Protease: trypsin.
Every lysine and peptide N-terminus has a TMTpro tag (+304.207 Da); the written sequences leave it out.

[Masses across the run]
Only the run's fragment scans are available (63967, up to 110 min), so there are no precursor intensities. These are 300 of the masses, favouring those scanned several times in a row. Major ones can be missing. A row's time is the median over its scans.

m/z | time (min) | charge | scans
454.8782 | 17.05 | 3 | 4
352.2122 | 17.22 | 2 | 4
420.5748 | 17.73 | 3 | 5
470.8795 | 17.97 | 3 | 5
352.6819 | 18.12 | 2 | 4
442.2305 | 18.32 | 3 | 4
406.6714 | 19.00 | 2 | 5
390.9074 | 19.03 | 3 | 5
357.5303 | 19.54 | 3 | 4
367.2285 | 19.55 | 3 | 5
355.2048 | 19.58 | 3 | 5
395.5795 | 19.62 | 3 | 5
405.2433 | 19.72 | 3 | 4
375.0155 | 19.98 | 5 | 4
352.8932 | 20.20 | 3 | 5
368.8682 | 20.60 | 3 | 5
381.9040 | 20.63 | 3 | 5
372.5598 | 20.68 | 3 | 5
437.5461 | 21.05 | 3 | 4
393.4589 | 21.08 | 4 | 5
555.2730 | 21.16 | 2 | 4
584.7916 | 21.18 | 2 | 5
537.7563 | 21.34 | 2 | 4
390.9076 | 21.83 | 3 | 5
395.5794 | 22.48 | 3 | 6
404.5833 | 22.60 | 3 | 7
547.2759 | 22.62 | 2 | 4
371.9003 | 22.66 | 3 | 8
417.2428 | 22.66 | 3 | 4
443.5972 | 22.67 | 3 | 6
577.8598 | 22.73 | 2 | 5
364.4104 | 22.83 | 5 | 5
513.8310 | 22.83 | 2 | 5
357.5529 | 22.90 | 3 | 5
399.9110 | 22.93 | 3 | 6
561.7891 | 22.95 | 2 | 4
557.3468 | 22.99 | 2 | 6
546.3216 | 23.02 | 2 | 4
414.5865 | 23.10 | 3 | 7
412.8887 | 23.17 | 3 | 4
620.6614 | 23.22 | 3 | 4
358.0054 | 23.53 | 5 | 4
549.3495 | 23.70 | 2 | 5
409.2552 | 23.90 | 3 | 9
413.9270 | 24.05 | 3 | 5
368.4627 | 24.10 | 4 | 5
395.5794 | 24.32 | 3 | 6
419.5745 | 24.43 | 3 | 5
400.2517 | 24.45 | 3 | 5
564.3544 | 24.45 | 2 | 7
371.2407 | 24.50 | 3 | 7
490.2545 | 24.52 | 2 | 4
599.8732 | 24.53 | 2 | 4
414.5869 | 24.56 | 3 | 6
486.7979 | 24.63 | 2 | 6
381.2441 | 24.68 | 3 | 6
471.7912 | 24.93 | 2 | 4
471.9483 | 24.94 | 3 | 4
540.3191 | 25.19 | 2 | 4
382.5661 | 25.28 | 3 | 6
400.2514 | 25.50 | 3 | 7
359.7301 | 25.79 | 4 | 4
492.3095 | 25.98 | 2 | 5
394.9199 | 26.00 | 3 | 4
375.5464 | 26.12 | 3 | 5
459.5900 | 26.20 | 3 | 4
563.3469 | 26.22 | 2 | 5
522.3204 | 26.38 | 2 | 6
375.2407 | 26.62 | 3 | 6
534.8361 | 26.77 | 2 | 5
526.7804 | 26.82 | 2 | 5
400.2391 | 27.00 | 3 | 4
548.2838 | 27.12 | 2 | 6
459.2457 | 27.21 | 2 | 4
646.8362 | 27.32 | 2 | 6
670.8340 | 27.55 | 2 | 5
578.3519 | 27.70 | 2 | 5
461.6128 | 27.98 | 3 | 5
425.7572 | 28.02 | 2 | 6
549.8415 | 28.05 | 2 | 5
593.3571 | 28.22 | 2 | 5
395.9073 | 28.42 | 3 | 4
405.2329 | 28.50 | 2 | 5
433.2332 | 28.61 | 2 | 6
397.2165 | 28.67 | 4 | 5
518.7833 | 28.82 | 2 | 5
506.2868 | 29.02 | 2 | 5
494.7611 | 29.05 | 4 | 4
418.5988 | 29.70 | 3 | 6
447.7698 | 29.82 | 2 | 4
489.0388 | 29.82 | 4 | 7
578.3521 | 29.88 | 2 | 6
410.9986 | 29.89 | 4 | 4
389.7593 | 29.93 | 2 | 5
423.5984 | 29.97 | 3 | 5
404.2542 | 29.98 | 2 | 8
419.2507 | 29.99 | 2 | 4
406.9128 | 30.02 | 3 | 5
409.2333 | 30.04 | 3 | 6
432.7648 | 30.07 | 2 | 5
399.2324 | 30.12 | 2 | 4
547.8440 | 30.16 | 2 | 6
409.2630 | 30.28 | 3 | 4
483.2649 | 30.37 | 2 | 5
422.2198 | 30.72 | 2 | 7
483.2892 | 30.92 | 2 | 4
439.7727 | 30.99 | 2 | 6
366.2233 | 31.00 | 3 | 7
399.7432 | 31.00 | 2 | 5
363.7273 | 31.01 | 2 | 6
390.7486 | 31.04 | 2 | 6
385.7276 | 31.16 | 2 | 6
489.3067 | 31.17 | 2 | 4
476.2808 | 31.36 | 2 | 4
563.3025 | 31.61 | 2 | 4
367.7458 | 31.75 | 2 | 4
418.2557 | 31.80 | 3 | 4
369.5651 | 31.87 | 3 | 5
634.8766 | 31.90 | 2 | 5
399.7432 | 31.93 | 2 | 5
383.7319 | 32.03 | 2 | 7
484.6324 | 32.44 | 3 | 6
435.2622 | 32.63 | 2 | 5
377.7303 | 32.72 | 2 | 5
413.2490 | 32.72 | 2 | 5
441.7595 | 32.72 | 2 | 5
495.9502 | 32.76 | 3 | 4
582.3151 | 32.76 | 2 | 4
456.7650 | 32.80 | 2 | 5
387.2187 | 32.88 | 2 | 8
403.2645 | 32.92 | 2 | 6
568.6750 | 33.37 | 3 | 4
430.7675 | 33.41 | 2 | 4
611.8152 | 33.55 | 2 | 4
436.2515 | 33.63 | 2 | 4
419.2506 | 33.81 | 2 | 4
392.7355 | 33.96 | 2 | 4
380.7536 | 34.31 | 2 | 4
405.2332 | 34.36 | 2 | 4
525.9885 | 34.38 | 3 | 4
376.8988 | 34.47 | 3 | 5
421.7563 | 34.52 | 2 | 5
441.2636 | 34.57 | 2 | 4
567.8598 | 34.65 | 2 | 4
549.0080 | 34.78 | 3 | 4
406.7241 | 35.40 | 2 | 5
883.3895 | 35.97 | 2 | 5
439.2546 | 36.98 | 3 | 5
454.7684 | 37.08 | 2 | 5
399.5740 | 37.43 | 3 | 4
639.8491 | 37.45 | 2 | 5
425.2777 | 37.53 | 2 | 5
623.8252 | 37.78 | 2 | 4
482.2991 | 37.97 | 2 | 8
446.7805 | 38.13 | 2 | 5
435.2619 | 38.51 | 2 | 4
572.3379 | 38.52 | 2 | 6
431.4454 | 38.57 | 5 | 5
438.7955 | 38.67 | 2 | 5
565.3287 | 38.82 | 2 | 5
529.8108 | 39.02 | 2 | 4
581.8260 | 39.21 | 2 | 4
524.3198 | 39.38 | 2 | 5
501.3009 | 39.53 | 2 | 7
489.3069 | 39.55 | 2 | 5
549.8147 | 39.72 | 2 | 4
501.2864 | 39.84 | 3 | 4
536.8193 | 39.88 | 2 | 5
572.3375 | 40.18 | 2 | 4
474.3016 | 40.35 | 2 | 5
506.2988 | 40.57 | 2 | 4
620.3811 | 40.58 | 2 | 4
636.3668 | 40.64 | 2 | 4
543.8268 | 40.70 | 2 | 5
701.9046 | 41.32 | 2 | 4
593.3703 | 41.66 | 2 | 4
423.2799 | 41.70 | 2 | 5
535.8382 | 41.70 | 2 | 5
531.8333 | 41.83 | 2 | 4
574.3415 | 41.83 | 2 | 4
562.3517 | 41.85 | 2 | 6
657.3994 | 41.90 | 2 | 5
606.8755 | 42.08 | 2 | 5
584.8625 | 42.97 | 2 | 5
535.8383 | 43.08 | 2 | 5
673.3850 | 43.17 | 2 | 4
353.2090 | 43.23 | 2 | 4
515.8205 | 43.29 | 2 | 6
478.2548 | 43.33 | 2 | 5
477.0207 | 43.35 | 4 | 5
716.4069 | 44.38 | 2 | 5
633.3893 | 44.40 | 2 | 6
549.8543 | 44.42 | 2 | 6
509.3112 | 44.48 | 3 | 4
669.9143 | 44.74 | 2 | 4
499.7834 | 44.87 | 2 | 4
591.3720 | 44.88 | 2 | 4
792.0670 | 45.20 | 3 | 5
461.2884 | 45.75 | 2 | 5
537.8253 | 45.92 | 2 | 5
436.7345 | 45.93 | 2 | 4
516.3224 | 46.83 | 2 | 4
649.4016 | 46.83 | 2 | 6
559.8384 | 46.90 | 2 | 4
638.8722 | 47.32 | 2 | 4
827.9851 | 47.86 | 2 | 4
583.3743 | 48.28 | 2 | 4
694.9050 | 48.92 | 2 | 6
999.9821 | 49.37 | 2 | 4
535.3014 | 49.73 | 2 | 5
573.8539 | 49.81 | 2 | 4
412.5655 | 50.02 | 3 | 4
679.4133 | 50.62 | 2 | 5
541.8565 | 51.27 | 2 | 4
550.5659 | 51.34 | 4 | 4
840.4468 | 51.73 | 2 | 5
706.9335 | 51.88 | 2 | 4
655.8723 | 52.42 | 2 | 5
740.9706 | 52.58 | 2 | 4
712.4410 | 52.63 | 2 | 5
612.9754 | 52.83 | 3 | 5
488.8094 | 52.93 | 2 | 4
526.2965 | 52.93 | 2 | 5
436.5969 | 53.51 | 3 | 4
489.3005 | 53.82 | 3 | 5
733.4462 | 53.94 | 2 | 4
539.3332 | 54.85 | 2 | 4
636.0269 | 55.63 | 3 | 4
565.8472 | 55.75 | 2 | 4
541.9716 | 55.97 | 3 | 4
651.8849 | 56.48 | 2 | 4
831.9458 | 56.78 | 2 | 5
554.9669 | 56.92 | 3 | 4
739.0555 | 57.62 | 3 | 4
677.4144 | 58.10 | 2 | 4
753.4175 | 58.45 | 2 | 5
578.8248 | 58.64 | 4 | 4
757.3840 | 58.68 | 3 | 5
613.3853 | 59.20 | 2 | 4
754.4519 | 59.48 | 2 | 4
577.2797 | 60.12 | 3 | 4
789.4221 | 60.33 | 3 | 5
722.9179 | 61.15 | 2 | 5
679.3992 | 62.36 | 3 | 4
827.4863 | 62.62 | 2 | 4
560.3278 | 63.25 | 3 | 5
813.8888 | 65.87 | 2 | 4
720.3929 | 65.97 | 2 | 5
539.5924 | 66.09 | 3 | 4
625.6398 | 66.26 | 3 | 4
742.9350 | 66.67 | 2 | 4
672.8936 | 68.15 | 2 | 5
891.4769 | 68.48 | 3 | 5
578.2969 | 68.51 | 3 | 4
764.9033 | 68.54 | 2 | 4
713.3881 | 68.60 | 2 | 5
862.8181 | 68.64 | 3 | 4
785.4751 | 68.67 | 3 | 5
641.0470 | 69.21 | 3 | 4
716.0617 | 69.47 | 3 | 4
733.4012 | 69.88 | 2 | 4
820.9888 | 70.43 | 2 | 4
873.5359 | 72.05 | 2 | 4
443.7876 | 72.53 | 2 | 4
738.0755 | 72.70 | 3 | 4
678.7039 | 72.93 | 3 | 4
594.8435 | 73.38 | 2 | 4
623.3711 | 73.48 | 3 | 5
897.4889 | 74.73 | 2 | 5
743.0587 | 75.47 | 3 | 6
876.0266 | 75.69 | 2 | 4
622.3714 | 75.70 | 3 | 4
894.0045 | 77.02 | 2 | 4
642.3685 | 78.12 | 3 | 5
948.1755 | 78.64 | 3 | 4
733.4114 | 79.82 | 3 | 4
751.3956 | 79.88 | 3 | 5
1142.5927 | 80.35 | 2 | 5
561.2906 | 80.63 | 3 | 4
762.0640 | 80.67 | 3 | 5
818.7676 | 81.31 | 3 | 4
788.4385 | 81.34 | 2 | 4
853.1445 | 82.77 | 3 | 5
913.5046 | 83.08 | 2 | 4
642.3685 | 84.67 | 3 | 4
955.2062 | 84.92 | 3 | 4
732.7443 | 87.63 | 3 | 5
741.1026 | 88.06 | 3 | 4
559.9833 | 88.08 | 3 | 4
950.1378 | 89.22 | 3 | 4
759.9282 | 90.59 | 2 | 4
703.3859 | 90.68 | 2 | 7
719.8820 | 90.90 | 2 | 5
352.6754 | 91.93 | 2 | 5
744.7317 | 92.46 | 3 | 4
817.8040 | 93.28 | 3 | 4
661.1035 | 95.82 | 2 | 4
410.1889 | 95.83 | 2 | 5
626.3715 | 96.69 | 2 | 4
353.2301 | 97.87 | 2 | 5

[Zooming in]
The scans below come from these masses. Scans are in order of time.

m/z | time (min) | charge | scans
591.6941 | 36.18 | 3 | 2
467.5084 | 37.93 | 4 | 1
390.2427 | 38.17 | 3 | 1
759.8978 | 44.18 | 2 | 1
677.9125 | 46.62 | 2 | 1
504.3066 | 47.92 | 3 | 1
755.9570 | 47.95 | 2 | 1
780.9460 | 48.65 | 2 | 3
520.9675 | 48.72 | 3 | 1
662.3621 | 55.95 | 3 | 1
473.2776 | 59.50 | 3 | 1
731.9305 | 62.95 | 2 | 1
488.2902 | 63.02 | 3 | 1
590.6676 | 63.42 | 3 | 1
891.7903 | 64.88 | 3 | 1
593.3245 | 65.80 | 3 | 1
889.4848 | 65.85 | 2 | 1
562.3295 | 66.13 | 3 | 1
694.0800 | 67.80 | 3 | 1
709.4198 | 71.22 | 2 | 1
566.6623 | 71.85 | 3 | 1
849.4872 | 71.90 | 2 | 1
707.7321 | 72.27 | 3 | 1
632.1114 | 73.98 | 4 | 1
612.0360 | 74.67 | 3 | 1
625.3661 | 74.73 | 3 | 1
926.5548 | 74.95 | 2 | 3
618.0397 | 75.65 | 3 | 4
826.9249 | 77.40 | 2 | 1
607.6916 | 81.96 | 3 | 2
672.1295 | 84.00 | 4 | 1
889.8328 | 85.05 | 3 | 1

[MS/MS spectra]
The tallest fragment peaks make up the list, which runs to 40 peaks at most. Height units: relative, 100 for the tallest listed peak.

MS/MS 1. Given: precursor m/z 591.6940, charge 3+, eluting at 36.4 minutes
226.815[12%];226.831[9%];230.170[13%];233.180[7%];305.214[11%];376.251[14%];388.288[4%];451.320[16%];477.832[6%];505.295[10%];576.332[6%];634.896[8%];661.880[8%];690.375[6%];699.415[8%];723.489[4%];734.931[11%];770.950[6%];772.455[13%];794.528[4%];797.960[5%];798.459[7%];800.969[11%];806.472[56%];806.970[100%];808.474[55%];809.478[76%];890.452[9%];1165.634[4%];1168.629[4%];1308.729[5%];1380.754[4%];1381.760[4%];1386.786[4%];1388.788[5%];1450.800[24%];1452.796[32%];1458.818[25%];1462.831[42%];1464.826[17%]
Ions assigned: 305.214 [whole tag] | 376.251 [b1] | 451.320 [y1] | 477.832 [y3++] | 505.295 [b2] | 576.332 [b3] | 634.896 [y6++] | 661.880 [b7++] | 690.375 [b4] | 699.415 [y7++] | 890.452 [b6]
Match: AEANEAKK (prob. 90%)

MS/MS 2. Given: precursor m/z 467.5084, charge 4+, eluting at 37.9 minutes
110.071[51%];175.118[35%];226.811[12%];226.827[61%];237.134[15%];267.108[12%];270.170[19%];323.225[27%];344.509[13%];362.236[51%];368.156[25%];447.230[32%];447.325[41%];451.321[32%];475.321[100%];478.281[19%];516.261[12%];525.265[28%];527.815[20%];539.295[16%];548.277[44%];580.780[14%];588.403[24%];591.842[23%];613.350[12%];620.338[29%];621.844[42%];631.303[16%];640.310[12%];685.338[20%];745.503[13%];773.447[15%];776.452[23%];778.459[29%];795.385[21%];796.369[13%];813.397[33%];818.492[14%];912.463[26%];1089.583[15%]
Ions assigned: 110.071 [imm. H] | 175.118 [y1] | 237.134 [int. HV] | 267.108 [int. EH] | 362.236 [b1] | 368.156 [int. TEH] | 447.230 [y4] | 447.325 [a2] | 475.321 [b2] | 478.281 [b6++] | 516.261 [y9-H2O++] | 525.265 [y9++] | 527.815 [b7++] | 548.277 [y5] | 580.780 [y10-H2O++] | 588.403 [b3] | 591.842 [b8++] | 631.303 [y11-H2O++] | 640.310 [y11++] | 685.338 [y6] | 795.385 [y7-H2O] | 796.369 [y7-NH3] | 813.397 [y7] | 818.492 [b5] | 912.463 [y8]
Match: GLITEHVQHTGSQR (prob. 99%)

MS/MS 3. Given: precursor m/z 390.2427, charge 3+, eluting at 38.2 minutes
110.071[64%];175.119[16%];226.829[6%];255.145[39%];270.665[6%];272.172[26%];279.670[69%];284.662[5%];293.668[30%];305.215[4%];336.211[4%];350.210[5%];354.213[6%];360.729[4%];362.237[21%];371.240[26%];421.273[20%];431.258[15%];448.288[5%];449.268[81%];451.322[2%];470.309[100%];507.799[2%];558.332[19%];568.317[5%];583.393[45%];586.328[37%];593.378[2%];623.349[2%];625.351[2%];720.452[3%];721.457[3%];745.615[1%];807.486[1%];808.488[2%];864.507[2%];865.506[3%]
Ions assigned: 110.071 [imm. H] | 175.119 [y1] | 255.145 [y2-NH3] | 272.172 [y2] | 284.662 [b3-H2O++] | 293.668 [b3++] | 305.215 [whole tag] | 350.210 [b4++] | 354.213 [y3-NH3] | 360.729 [y6++] | 362.237 [b1] | 371.240 [y3] | 421.273 [a2] | 431.258 [b2-H2O] | 449.268 [b2] | 470.309 [y4] | 558.332 [a3] | 568.317 [b3-H2O] | 583.393 [y5] | 586.328 [b3] | 720.452 [y6] | 807.486 [y7]
Match: GSHIVVPR (prob. 99%)

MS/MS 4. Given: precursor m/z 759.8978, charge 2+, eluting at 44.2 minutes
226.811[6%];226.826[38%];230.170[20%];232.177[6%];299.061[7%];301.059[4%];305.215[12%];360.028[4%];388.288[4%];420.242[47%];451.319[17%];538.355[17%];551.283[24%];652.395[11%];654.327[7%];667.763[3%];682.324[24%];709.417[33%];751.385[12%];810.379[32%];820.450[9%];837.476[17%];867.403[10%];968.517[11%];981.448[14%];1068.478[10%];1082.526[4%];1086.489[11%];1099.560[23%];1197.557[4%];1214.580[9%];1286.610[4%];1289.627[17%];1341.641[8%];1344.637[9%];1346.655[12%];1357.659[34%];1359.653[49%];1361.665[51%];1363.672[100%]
Ions assigned: 305.215 [whole tag] | 420.242 [b1] | 451.319 [y1] | 538.355 [y2] | 551.283 [b2] | 652.395 [y3] | 654.327 [a3] | 682.324 [b3] | 709.417 [y4] | 751.385 [precursor-NH3++] | 810.379 [b4] | 820.450 [y5-NH3] | 837.476 [y5] | 867.403 [b5] | 968.517 [y6] | 981.448 [b6] | 1068.478 [b7] | 1082.526 [y7-NH3] | 1099.560 [y7]
Match: DMMQGNSK (prob. 99%)

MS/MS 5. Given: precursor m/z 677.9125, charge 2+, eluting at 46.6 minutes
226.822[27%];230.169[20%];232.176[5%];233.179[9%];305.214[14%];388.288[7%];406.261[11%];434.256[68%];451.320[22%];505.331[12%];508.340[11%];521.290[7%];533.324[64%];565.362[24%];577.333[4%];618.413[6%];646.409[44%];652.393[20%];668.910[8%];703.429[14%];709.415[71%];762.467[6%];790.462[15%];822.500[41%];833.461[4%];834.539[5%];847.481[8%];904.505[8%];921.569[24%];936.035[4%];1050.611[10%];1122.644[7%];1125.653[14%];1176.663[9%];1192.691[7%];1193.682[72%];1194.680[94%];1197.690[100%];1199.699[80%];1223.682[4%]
Ions assigned: 305.214 [whole tag] | 406.261 [a1] | 434.256 [b1] | 451.320 [y1] | 505.331 [a2] | 508.340 [y2] | 533.324 [b2] | 565.362 [y3] | 618.413 [a3] | 646.409 [b3] | 652.393 [y4] | 668.910 [precursor-H2O++] | 703.429 [b4] | 709.415 [y5] | 762.467 [a5] | 790.462 [b5] | 822.500 [y6] | 847.481 [b6] | 904.505 [b7] | 921.569 [y7]
Match: EVIGSGGK (prob. 99%)

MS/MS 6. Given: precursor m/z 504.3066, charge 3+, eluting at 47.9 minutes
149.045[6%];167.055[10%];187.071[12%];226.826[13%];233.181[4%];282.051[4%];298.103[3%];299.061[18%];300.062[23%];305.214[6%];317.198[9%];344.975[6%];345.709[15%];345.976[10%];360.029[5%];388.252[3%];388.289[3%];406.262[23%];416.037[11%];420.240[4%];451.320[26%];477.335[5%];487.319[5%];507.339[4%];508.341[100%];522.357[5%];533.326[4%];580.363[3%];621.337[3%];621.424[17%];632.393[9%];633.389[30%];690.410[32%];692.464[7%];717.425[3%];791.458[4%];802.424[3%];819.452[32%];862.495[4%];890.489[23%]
Ions assigned: 187.071 [int. GE] | 305.214 [whole tag] | 406.262 [b1] | 451.320 [y1] | 477.335 [a2] | 487.319 [b2-H2O] | 508.341 [y2] | 621.424 [y3] | 633.389 [b3] | 690.410 [b4] | 692.464 [y4] | 791.458 [a5] | 802.424 [b5-NH3] | 819.452 [b5] | 862.495 [a6] | 890.489 [b6]
Match: TVQGEAIGK (prob. 99%)

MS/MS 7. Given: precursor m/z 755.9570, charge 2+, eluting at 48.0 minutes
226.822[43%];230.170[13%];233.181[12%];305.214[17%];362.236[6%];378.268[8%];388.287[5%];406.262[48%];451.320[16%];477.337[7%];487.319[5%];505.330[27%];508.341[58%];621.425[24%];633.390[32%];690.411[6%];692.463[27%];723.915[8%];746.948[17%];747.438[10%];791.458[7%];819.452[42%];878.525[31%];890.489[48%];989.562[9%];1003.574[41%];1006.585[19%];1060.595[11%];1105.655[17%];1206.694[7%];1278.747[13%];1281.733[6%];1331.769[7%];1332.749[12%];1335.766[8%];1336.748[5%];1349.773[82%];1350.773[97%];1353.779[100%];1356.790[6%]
Same neutral mass as scan 6, in a different charge state and at about the same time. Recurring here: scan 6's b3, b4, b5, b6, y1, y2, y3 and y4.
Ions assigned: 305.214 [whole tag] | 378.268 [a1] | 406.262 [b1] | 451.320 [y1] | 477.337 [a2] | 487.319 [b2-H2O] | 505.330 [b2] | 508.341 [y2] | 621.425 [y3] | 633.390 [b3] | 690.411 [b4] | 692.463 [y4] | 746.948 [precursor-H2O++] | 747.438 [precursor-NH3++] | 791.458 [a5] | 819.452 [b5] | 878.525 [y6] | 890.489 [b6] | 989.562 [y7-NH3] | 1003.574 [b7] | 1006.585 [y7] | 1060.595 [b8] | 1105.655 [y8]
Match: TVQGEAIGK (prob. 99%)

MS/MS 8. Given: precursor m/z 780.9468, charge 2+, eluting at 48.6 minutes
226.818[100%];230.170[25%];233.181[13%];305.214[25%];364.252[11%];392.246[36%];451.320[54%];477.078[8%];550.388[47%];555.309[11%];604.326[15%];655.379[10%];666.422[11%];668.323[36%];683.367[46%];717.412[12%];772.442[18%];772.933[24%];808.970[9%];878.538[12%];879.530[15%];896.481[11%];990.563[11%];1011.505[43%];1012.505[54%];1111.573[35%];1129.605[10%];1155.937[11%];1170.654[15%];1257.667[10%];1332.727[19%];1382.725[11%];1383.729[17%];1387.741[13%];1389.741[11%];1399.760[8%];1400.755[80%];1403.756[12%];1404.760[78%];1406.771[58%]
Ions assigned: 305.214 [whole tag] | 364.252 [a1] | 392.246 [b1] | 451.320 [y1] | 550.388 [y2] | 555.309 [b2] | 655.379 [a3] | 683.367 [b3] | 896.481 [b5] | 1011.505 [b6] | 1012.505 [b6 M+1]
Match: SYQVNDVK (prob. 99%)

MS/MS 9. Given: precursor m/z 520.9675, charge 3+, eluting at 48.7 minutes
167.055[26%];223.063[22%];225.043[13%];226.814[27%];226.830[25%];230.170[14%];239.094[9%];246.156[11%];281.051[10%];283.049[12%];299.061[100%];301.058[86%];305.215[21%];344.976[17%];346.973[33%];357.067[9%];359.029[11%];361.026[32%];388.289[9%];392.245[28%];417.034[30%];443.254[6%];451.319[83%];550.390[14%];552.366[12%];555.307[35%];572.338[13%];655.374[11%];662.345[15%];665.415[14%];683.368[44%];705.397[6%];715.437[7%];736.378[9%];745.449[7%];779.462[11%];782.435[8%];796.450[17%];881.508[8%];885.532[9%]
Same neutral mass as scan 8, at another charge and at about the same time. Shared peaks include that scan's b1, b2, b3, y1 and y2.
Ions assigned: 305.215 [whole tag] | 392.245 [b1] | 451.319 [y1] | 550.390 [y2] | 555.307 [b2] | 655.374 [a3] | 665.415 [y3] | 683.368 [b3] | 779.462 [y4] | 782.435 [b4]
Match: SYQVNDVK (prob. 99%)

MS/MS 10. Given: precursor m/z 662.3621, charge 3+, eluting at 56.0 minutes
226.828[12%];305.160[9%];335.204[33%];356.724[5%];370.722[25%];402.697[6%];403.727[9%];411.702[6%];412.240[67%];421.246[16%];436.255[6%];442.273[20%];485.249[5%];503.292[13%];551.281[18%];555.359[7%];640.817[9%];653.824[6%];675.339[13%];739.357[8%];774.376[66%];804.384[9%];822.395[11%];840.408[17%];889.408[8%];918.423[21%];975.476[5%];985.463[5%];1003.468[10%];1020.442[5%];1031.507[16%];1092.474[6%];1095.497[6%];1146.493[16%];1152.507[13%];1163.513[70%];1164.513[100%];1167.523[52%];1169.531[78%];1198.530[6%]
Ions assigned: 335.204 [b3++] | 370.722 [b4++] | 402.697 [y7++] | 412.240 [b5-H2O++] | 421.246 [b5++] | 442.273 [b1] | 503.292 [y4] | 555.359 [b2] | 675.339 [y6] | 804.384 [y7] | 918.423 [y8] | 1031.507 [y9]
Match: HLNATIINEGDINTR (prob. 99%)
Apparently also in the isolation window: MDSTTYFR [z=2] - 485.249 [y3] | 551.281 [b2] | 739.357 [b4] | 774.376 [y6] | 840.408 [b5] | 889.408 [y7] | 1003.468 [b6]

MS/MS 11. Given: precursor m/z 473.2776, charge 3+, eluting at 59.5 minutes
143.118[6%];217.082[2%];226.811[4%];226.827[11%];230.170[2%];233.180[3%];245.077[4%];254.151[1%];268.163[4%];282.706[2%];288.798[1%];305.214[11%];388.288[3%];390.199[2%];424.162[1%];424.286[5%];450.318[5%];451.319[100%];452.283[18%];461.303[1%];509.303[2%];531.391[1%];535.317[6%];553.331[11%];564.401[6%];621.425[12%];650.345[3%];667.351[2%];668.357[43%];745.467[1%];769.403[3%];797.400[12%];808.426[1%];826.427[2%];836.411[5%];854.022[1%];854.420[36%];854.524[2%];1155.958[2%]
Ions assigned: 217.082 [int. TD] | 245.077 [int. DE] | 282.706 [y2++] | 305.214 [whole tag] | 424.286 [a1] | 451.319 [y1] | 452.283 [b1] | 535.317 [b2-H2O] | 553.331 [b2] | 564.401 [y2] | 621.425 [y3] | 650.345 [b3-H2O] | 668.357 [b3] | 769.403 [a4] | 797.400 [b4] | 826.427 [a5] | 836.411 [b5-H2O] | 854.420 [b5]
Match: FTDEGIK (prob. 98%)

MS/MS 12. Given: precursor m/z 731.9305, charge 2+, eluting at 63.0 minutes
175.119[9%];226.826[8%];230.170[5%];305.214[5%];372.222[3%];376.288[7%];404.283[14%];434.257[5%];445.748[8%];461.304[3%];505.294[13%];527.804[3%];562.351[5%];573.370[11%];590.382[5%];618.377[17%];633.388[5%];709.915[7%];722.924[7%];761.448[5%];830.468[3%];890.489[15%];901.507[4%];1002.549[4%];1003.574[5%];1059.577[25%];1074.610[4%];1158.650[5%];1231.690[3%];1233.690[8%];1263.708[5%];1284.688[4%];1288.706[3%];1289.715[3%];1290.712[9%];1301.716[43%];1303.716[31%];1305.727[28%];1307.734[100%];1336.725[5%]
Ions assigned: 175.119 [y1] | 305.214 [whole tag] | 372.222 [y3-NH3] | 376.288 [a1] | 404.283 [b1] | 461.304 [b2] | 562.351 [b3] | 573.370 [y5] | 633.388 [b4] | 722.924 [precursor-H2O++] | 761.448 [b5] | 830.468 [y7] | 890.489 [b6] | 901.507 [y8] | 1002.549 [y9] | 1003.574 [b7] | 1059.577 [y10] | 1074.610 [b8]
Match: VGTAQELATLR (prob. 99%)

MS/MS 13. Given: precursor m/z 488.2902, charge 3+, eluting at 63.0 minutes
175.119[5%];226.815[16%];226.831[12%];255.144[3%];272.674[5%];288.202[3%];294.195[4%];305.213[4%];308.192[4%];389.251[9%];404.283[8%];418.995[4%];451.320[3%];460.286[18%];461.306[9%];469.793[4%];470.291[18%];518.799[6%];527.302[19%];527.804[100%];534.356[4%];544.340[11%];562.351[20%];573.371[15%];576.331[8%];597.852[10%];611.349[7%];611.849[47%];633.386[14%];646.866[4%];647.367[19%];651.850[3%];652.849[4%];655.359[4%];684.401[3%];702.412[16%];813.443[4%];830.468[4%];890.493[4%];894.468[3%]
Same neutral mass as scan 12, at another charge and at about the same time. Shared peaks include that scan's b1, b2, b3, b4, b6, y1, y5 and y7.
Ions assigned: 175.119 [y1] | 288.202 [y2] | 305.213 [whole tag] | 389.251 [y3] | 404.283 [b1] | 460.286 [y4] | 461.306 [b2] | 534.356 [a3] | 544.340 [b3-H2O] | 562.351 [b3] | 573.371 [y5] | 633.386 [b4] | 684.401 [y6-H2O] | 702.412 [y6] | 813.443 [y7-NH3] | 830.468 [y7] | 890.493 [b6]
Match: VGTAQELATLR (prob. 99%)

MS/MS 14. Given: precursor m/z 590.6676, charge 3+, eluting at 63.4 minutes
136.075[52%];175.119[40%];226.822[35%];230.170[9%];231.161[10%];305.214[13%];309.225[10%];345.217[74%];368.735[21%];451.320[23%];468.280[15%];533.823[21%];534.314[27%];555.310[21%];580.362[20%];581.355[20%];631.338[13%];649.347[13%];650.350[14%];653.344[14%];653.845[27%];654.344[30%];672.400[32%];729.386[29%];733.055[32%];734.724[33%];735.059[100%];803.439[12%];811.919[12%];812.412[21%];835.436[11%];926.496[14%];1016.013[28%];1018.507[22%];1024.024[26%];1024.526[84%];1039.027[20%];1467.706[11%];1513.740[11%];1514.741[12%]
Ions assigned: -
Match: none found

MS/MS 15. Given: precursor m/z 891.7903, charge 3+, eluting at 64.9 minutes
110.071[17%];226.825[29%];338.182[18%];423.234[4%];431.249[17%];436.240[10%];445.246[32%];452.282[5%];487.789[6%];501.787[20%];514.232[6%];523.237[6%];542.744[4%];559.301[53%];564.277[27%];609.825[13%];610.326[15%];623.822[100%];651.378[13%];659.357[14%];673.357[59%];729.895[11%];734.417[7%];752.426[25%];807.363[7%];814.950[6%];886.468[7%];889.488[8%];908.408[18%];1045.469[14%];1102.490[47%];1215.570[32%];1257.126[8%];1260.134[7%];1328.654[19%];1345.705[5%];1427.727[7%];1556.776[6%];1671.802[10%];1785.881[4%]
Ions assigned: 110.071 [imm. H] | 338.182 [y2] | 436.240 [b5-H2O++] | 445.246 [b5++] | 452.282 [b1] | 501.787 [b6++] | 514.232 [y8-H2O++] | 523.237 [y8++] | 542.744 [y9-H2O++] | 559.301 [b7++] | 564.277 [y4] | 623.822 [b8++] | 651.378 [b3] | 673.357 [b9++] | 729.895 [b10++] | 734.417 [b4-H2O] | 752.426 [b4] | 807.363 [y6] | 814.950 [b12++] | 889.488 [b5] | 908.408 [y7] | 1045.469 [y8] | 1102.490 [y9] | 1215.570 [y10] | 1328.654 [y11] | 1345.705 [b9] | 1427.727 [y12] | 1556.776 [y13] | 1671.802 [y14]
Match: FAQTHIDEVIIGHTNEPEYR (prob. 99%)

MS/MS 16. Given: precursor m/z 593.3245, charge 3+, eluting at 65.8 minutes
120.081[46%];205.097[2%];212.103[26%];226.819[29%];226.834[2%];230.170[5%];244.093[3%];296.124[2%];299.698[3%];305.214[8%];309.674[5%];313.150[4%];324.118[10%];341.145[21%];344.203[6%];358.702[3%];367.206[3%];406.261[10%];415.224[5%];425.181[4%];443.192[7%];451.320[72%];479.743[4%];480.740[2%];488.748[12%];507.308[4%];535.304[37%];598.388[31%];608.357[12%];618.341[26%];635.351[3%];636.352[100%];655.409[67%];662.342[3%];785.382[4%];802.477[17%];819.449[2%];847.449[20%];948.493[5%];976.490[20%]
Ions assigned: 120.081 [imm. F] | 205.097 [int. FG] | 212.103 [int. PN] | 244.093 [int. NE] | 299.698 [y2++] | 305.214 [whole tag] | 313.150 [int. TPN] | 341.145 [int. PNE] | 406.261 [b1] | 415.224 [y8+++] | 451.320 [y1] | 507.308 [a2] | 535.304 [b2] | 598.388 [y2] | 608.357 [a3] | 618.341 [b3-H2O] | 636.352 [b3] | 655.409 [y3] | 802.477 [y4] | 819.449 [a5] | 847.449 [b5] | 948.493 [a6] | 976.490 [b6]
Match: TETPNEFGFK (prob. 99%)

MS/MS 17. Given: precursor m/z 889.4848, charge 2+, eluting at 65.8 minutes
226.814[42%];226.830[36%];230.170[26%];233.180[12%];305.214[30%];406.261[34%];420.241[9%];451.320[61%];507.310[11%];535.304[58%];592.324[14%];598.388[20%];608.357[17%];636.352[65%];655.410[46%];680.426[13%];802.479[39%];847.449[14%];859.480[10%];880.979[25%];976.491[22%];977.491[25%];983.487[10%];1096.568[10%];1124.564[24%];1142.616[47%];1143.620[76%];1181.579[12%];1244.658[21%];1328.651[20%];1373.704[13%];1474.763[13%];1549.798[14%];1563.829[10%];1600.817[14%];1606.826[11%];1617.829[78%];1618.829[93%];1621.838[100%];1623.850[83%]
The same neutral mass as scan 16, at another charge and at about the same time. The peaks in common include scan 16's b2, b3, b5, b6, y1, y2, y3 and y4.
Ions assigned: 305.214 [whole tag] | 406.261 [b1] | 451.320 [y1] | 507.310 [a2] | 535.304 [b2] | 598.388 [y2] | 608.357 [a3] | 636.352 [b3] | 655.410 [y3] | 802.479 [y4] | 847.449 [b5] | 880.979 [precursor-NH3++] | 976.491 [b6] | 977.491 [b6 M+1] | 1142.616 [y7]
Match: TETPNEFGFK (prob. 99%)

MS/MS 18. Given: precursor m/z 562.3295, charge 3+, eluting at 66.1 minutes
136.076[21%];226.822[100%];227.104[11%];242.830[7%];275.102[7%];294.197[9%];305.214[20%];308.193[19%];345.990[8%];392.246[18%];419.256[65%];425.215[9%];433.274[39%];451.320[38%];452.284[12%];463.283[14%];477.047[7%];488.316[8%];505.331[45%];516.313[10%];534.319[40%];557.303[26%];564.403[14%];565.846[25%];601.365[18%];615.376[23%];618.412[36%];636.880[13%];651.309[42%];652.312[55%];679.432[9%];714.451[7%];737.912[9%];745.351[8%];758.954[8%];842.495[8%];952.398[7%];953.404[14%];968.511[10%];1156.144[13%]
Ions assigned: 136.076 [imm. Y] | 305.214 [whole tag] | 419.256 [b1] | 451.320 [y1] | 488.316 [a2] | 516.313 [b2] | 564.403 [y2] | 615.376 [b3] | 679.432 [y3] | 714.451 [b4] | 842.495 [y4]
Match: NPVVEYDLK (prob. 99%)

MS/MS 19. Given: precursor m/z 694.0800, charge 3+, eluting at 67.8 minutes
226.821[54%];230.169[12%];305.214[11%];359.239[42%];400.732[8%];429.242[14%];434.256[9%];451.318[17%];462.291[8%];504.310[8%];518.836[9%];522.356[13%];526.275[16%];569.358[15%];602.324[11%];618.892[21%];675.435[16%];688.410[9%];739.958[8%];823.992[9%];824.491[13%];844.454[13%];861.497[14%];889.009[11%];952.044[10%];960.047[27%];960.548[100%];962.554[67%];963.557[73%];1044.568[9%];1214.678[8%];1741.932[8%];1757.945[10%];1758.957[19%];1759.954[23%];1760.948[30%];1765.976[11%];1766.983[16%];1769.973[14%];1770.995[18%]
Ions assigned: 305.214 [whole tag] | 359.239 [y3] | 434.256 [b1] | 462.291 [b3++] | 518.836 [b4++] | 569.358 [b5++] | 602.324 [y5] | 618.892 [b6++] | 675.435 [b7++] | 688.410 [precursor-NH3+++] | 739.958 [b8++] | 823.992 [y12++] | 824.491 [y12++ M+1] | 844.454 [y7] | 861.497 [b10++] | 1044.568 [y9] | 1214.678 [y11]
Match: EKGLTVIEQDALR (prob. 99%)

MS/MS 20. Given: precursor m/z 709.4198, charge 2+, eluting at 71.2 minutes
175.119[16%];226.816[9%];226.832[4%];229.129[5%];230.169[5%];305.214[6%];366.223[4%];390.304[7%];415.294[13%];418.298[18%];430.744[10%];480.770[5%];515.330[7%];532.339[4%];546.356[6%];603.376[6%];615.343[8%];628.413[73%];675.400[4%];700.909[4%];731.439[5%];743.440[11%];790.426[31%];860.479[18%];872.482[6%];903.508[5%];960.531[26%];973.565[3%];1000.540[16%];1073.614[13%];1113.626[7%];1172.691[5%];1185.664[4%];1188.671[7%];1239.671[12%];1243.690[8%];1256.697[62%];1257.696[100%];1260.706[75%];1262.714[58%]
Ions assigned: 175.119 [y1] | 229.129 [y2-NH3] | 305.214 [whole tag] | 390.304 [a1] | 418.298 [b1] | 515.330 [y5] | 546.356 [b2] | 628.413 [y6] | 675.400 [b3] | 700.909 [precursor-NH3++] | 743.440 [y7] | 790.426 [b4] | 872.482 [y8] | 903.508 [b5] | 960.531 [b6] | 1000.540 [y9] | 1073.614 [b7] | 1172.691 [b8]
Match: LQEDLGLVAR (prob. 99%)

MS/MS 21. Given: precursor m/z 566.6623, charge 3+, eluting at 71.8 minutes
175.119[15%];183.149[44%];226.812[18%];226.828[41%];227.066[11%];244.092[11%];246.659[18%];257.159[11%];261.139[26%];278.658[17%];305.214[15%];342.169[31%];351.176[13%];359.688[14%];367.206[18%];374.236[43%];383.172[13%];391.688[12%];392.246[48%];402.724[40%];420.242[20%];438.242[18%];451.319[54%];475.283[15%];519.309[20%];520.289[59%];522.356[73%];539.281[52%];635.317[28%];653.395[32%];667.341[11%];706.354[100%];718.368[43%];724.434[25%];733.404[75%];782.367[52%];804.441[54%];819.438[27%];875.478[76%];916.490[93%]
Ions assigned: 305.214 [whole tag] | 451.319 [y1] | 519.309 [b2] | 522.356 [y2] | 653.395 [y3] | 724.434 [y4] | 733.404 [b4] | 804.441 [b5] | 875.478 [b6]
Match: VDVDAAVAMAK (prob. 99%)
Apparently also in the isolation window: SM[Oxidation]QDPIADMLTR [z=3] - 175.119 [y1] | 520.289 [y4] | 539.281 [b2] | 635.317 [y5] | 667.341 [b3] | 706.354 [y6] | 782.367 [b4] | 819.438 [y7] | 916.490 [y8]

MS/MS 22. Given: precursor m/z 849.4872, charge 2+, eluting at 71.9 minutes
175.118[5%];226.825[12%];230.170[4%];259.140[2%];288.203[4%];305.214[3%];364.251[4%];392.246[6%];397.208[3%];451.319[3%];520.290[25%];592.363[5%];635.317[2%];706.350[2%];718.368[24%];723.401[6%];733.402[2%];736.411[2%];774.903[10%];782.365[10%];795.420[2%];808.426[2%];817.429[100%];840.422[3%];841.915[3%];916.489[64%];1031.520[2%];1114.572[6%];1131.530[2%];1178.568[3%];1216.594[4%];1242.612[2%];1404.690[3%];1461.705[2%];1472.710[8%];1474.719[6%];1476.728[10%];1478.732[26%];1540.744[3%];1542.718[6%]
Ions assigned: 305.214 [whole tag] | 451.319 [y1] | 733.402 [b4]
Match: VDVDAAVAMAK (prob. 60%)
Apparently also in the isolation window: SM[Oxidation]QDPIADMLTR [z=2] - 175.118 [y1] | 520.290 [y4] | 635.317 [y5] | 706.350 [y6] | 782.365 [b4] | 916.489 [y8] | 1031.520 [y9] | 1178.568 [b8]

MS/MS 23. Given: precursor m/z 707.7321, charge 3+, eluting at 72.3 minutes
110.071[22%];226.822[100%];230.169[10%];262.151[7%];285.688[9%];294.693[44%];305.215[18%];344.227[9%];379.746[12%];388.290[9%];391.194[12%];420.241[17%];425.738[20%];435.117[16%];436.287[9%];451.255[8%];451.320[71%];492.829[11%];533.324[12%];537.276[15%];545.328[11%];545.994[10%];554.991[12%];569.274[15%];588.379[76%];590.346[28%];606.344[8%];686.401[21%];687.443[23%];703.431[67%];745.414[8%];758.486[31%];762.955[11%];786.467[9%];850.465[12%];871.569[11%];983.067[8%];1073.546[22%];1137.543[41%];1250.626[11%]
Ions assigned: 110.071 [imm. H] | 294.693 [y2++] | 305.215 [whole tag] | 344.227 [y3++] | 379.746 [y4++] | 420.241 [b1] | 435.117 [int. M[Oxidation]DGD] | 436.287 [y5++] | 451.320 [y1] | 492.829 [y6++] | 533.324 [b2] | 588.379 [y2] | 590.346 [b3] | 686.401 [precursor-CH4SO+++] | 687.443 [y3] | 703.431 [b4] | 758.486 [y4] | 786.467 [b5-CH4SO] | 850.465 [b5] | 871.569 [y5] | 1073.546 [b8-CH4SO] | 1137.543 [b8] | 1250.626 [b9]
Match: DIGIM[Oxidation]DGDLLAVHK (prob. 99%)

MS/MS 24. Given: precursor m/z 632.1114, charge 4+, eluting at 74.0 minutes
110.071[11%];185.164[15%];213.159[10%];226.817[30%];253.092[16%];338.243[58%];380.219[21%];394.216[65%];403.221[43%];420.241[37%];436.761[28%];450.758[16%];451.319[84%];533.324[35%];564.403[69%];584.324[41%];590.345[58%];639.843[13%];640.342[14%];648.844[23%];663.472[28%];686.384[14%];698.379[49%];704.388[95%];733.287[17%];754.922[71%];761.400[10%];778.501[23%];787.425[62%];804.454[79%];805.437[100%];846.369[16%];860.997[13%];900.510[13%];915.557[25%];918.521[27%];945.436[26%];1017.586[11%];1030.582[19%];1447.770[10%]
Ions assigned: 110.071 [imm. H] | 185.164 [int. LV-CO] | 213.159 [int. LV] | 253.092 [int. HD] | 420.241 [b1] | 451.319 [y1] | 533.324 [b2] | 564.403 [y2] | 584.324 [y7++] | 590.345 [b3] | 639.843 [y8-H2O++] | 640.342 [y8-H2O++ M+1] | 648.844 [y8++] | 663.472 [y3] | 686.384 [b4-H2O] | 698.379 [y9++] | 704.388 [b4] | 754.922 [y10++] | 778.501 [y4] | 787.425 [b5-H2O] | 804.454 [y11++] | 805.437 [b5] | 860.997 [y12++] | 900.510 [b6-H2O] | 915.557 [y5] | 918.521 [b6] | 1017.586 [b7] | 1030.582 [y6]
Match: DLGNTLVIVEHDHDVIK (prob. 99%)

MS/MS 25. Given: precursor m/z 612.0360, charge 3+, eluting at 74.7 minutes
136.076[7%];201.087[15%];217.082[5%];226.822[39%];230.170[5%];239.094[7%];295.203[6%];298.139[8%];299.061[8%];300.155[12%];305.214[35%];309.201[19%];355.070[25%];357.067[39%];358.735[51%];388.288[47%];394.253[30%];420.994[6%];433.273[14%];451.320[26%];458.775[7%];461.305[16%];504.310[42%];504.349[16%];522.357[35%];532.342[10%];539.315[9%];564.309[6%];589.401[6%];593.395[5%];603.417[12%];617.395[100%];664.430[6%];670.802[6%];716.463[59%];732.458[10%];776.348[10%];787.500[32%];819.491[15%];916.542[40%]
Ions assigned: 201.087 [int. AE] | 298.139 [int. VSE[Dehydrated]] | 300.155 [int. VAE] | 305.214 [whole tag] | 433.273 [b1] | 451.320 [y1] | 504.310 [b2] | 504.349 [y2-H2O] | 522.357 [y2] | 589.401 [a3] | 603.417 [y3-H2O] | 617.395 [b3] | 716.463 [b4] | 732.458 [y4] | 787.500 [b5] | 819.491 [y5] | 916.542 [b6]
Match: QAIVAEVSE[Dehydrated]VAK (prob. 40%); or QAIVAEVS[Dehydrated]EVAK (prob. 30%)
The doubt is over which residue is modified.

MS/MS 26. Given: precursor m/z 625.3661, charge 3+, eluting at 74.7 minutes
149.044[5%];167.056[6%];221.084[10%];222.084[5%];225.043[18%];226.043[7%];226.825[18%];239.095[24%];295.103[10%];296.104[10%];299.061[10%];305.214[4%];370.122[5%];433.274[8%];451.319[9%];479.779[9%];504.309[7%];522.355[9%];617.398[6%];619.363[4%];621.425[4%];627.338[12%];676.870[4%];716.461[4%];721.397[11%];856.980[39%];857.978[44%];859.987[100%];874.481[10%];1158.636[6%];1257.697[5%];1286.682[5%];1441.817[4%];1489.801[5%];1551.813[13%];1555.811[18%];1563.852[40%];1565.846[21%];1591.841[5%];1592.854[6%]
Ions assigned: 305.214 [whole tag] | 433.274 [b1] | 451.319 [y1] | 504.309 [b2] | 522.355 [y2] | 617.398 [b3] | 619.363 [precursor-H2O+++] | 621.425 [y3] | 716.461 [b4] | 1158.636 [y8] | 1257.697 [y9] | 1441.817 [y11]
Match: QAIVAEVSEVAK + a sodium ion in place of a proton (+21.982 Da) (site open) (prob. 40%)

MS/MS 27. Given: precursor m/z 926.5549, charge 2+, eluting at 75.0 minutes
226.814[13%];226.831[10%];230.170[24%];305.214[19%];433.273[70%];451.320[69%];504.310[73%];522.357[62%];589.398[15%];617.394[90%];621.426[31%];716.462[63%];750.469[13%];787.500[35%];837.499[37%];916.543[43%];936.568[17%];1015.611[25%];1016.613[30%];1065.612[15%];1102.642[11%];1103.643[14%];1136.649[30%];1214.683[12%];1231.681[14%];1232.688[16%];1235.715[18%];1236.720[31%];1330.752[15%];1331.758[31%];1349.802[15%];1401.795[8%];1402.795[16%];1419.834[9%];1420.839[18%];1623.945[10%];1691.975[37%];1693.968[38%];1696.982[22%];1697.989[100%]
Ions assigned: 305.214 [whole tag] | 433.273 [b1] | 451.320 [y1] | 504.310 [b2] | 522.357 [y2] | 589.398 [a3] | 617.394 [b3] | 621.426 [y3] | 716.462 [b4] | 750.469 [y4] | 787.500 [b5] | 837.499 [y5] | 916.543 [b6] | 936.568 [y6] | 1015.611 [b7] | 1016.613 [b7 M+1] | 1065.612 [y7] | 1102.642 [b8] | 1103.643 [b8 M+1] | 1136.649 [y8] | 1231.681 [b9] | 1232.688 [b9 M+1] | 1235.715 [y9] | 1330.752 [b10] | 1401.795 [b11] | 1419.834 [y11]
Match: QAIVAEVSEVAK (prob. 99%)

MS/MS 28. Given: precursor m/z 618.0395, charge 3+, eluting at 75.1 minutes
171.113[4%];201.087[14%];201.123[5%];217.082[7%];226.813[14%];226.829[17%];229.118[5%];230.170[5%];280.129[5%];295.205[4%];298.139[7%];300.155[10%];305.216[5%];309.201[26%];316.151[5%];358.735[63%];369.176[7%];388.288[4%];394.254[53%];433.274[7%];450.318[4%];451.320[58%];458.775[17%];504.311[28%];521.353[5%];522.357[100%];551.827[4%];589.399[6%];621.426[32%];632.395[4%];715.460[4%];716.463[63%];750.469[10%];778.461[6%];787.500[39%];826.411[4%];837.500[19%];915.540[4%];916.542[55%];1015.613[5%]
The same neutral mass as scan 27, in a different charge state and at about the same time. Shared peaks include that scan's b5, b6, b7, y1, y2, y3, y4 and y5.
Ions assigned: 171.113 [int. VA] | 201.087 [int. AE] | 201.123 [int. EV-CO] | 217.082 [int. SE] | 229.118 [int. EV] | 298.139 [int. EVS-H2O] | 300.155 [int. VAE] | 305.216 [whole tag] | 316.151 [int. EVS] | 433.274 [b1] | 451.320 [y1] | 504.311 [b2] | 522.357 [y2] | 589.399 [a3] | 621.426 [y3] | 716.463 [b4] | 750.469 [y4] | 787.500 [b5] | 837.500 [y5] | 916.542 [b6] | 1015.613 [b7]
Match: QAIVAEVSEVAK (prob. 99%)

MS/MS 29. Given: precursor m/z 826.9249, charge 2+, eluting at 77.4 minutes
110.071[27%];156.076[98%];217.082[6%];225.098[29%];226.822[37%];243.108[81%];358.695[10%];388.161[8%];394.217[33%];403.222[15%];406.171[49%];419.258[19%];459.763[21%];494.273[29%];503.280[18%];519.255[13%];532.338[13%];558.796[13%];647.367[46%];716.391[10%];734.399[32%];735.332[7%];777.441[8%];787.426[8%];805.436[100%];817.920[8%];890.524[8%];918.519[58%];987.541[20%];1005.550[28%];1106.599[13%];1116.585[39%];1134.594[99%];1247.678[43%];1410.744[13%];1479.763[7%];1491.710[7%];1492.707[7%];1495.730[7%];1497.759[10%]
Ions assigned: 110.071 [imm. H] | 156.076 [y1] | 217.082 [int. SE] | 225.098 [y2-H2O] | 243.108 [y2] | 388.161 [y3-H2O] | 406.171 [y3] | 419.258 [b1] | 519.255 [y4] | 532.338 [b2] | 647.367 [b3] | 716.391 [b4-H2O] | 734.399 [b4] | 735.332 [y6] | 777.441 [a5] | 787.426 [b5-H2O] | 805.436 [b5] | 817.920 [precursor-H2O++] | 890.524 [a6] | 918.519 [b6] | 987.541 [b7-H2O] | 1005.550 [b7] | 1106.599 [a8] | 1116.585 [b8-H2O] | 1134.594 [b8] | 1247.678 [b9] | 1410.744 [b10] | 1479.763 [b11-H2O] | 1497.759 [b11]
Match: NLDSALSEIYSH (prob. 99%)

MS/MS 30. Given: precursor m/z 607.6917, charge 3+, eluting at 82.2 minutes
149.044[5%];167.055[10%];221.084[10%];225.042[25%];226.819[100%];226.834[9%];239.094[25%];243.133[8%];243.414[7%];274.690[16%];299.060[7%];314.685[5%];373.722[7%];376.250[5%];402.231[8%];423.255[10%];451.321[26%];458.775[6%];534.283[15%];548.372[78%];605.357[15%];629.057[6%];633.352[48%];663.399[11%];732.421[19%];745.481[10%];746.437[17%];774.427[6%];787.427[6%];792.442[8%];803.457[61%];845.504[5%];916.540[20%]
Ions assigned: 243.133 [int. LE] | 274.690 [y2++] | 451.321 [y1] | 534.283 [b2] | 548.372 [y2] | 605.357 [a3] | 633.352 [b3] | 663.399 [y3] | 746.437 [b4] | 774.427 [y4-H2O] | 792.442 [y4] | 803.457 [b5] | 916.540 [b6]
Match: NN[Deamidated]VIGLLEDPK (prob. 50%); or N[Deamidated]NVIGLLEDPK (prob. 45%)
The doubt is over which residue is modified.

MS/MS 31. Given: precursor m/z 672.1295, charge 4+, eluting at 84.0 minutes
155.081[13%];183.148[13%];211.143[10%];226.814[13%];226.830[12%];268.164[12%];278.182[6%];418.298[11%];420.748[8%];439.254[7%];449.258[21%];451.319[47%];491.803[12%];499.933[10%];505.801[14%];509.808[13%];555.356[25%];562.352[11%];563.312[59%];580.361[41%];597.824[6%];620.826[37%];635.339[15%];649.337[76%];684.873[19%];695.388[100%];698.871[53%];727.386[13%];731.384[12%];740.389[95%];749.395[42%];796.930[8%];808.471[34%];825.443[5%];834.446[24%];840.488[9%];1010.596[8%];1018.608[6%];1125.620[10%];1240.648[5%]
Ions assigned: 155.081 [int. GP] | 183.148 [int. PL-CO] | 211.143 [int. PL] | 268.164 [int. IGP] | 278.182 [b2++] | 418.298 [b1] | 420.748 [b5++] | 439.254 [int. PLID] | 449.258 [b6++] | 451.319 [y1] | 505.801 [b7++] | 509.808 [y6++] | 555.356 [b2] | 562.352 [y2-H2O] | 563.312 [b8++] | 580.361 [y2] | 620.826 [b9++] | 649.337 [b10++] | 695.388 [y3] | 698.871 [b11++] | 740.389 [b12-H2O++] | 749.395 [b12++] | 796.930 [b13-H2O++] | 808.471 [y4] | 825.443 [b14-H2O++] | 834.446 [b14++] | 840.488 [b5] | 1010.596 [b7] | 1018.608 [y6] | 1125.620 [b8] | 1240.648 [b9]
Match: LHIGDGLDN[Deamidated]GVTIGPLIDEK (prob. 99%)

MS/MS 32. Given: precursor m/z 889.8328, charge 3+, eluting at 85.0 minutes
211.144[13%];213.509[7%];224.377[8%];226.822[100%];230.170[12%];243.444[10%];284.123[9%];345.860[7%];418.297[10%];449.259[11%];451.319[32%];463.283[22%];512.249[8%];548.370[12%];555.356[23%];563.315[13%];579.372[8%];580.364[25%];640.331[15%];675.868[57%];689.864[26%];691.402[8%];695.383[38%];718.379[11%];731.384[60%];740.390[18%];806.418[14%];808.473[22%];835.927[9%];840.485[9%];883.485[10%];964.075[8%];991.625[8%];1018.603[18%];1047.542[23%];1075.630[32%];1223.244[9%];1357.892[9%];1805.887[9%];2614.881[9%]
Against scan 31, the neutral mass is about 18.01 Da lighter. The peaks in common include that scan's b5, b6++, b8++, y1, y2, y3, y4 and y6. Moved by the same mass, divided by the ion's charge: scan 31's b10++ to 640.331, b11++ to 689.864, b12++ to 740.390.
Ions assigned: 211.144 [int. PL] | 418.297 [b1] | 449.259 [b6++] | 451.319 [y1] | 555.356 [b2] | 563.315 [b8++] | 580.364 [y2] | 640.331 [b10++] | 689.864 [b11++] | 695.383 [y3] | 731.384 [b12-H2O++] | 740.390 [b12++] | 808.473 [y4] | 840.485 [b5] | 1018.603 [y6] | 1075.630 [y7]
Match: LHIGDGLDN[Ammonia-loss]GVTIGPLIDEK (prob. 75%)

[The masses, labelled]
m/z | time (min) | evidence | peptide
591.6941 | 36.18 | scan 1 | AEANEAKK
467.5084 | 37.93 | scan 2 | GLITEHVQHTGSQR
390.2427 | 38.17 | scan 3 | GSHIVVPR
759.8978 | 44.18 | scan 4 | DMMQGNSK
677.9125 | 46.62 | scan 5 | EVIGSGGK
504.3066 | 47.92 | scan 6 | TVQGEAIGK
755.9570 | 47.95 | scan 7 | TVQGEAIGK
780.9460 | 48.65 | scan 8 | SYQVNDVK
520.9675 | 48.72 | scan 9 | SYQVNDVK
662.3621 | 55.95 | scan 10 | HLNATIINEGDINTR
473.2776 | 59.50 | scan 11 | FTDEGIK
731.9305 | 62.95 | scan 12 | VGTAQELATLR
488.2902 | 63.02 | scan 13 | VGTAQELATLR
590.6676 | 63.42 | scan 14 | no label
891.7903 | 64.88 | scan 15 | FAQTHIDEVIIGHTNEPEYR
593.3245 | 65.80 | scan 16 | TETPNEFGFK
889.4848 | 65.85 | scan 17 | TETPNEFGFK
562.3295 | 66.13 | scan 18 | NPVVEYDLK
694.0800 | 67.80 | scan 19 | EKGLTVIEQDALR
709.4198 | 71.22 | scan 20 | LQEDLGLVAR
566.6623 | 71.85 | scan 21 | VDVDAAVAMAK
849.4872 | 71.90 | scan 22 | VDVDAAVAMAK (uncertain)
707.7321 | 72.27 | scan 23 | DIGIM[Oxidation]DGDLLAVHK
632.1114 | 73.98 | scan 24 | DLGNTLVIVEHDHDVIK
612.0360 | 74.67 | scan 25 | QAIVAEVSE[Dehydrated]VAK (only a guess)
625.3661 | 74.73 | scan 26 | QAIVAEVSEVAK with a sodium ion in place of a proton (+21.982 Da) (unlocalised) (only a guess)
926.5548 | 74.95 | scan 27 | QAIVAEVSEVAK
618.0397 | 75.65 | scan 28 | QAIVAEVSEVAK
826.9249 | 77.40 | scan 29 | NLDSALSEIYSH
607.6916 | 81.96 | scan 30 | NN[Deamidated]VIGLLEDPK (site uncertain)
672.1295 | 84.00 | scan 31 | LHIGDGLDN[Deamidated]GVTIGPLIDEK
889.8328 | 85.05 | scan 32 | LHIGDGLDN[Ammonia-loss]GVTIGPLIDEK (uncertain)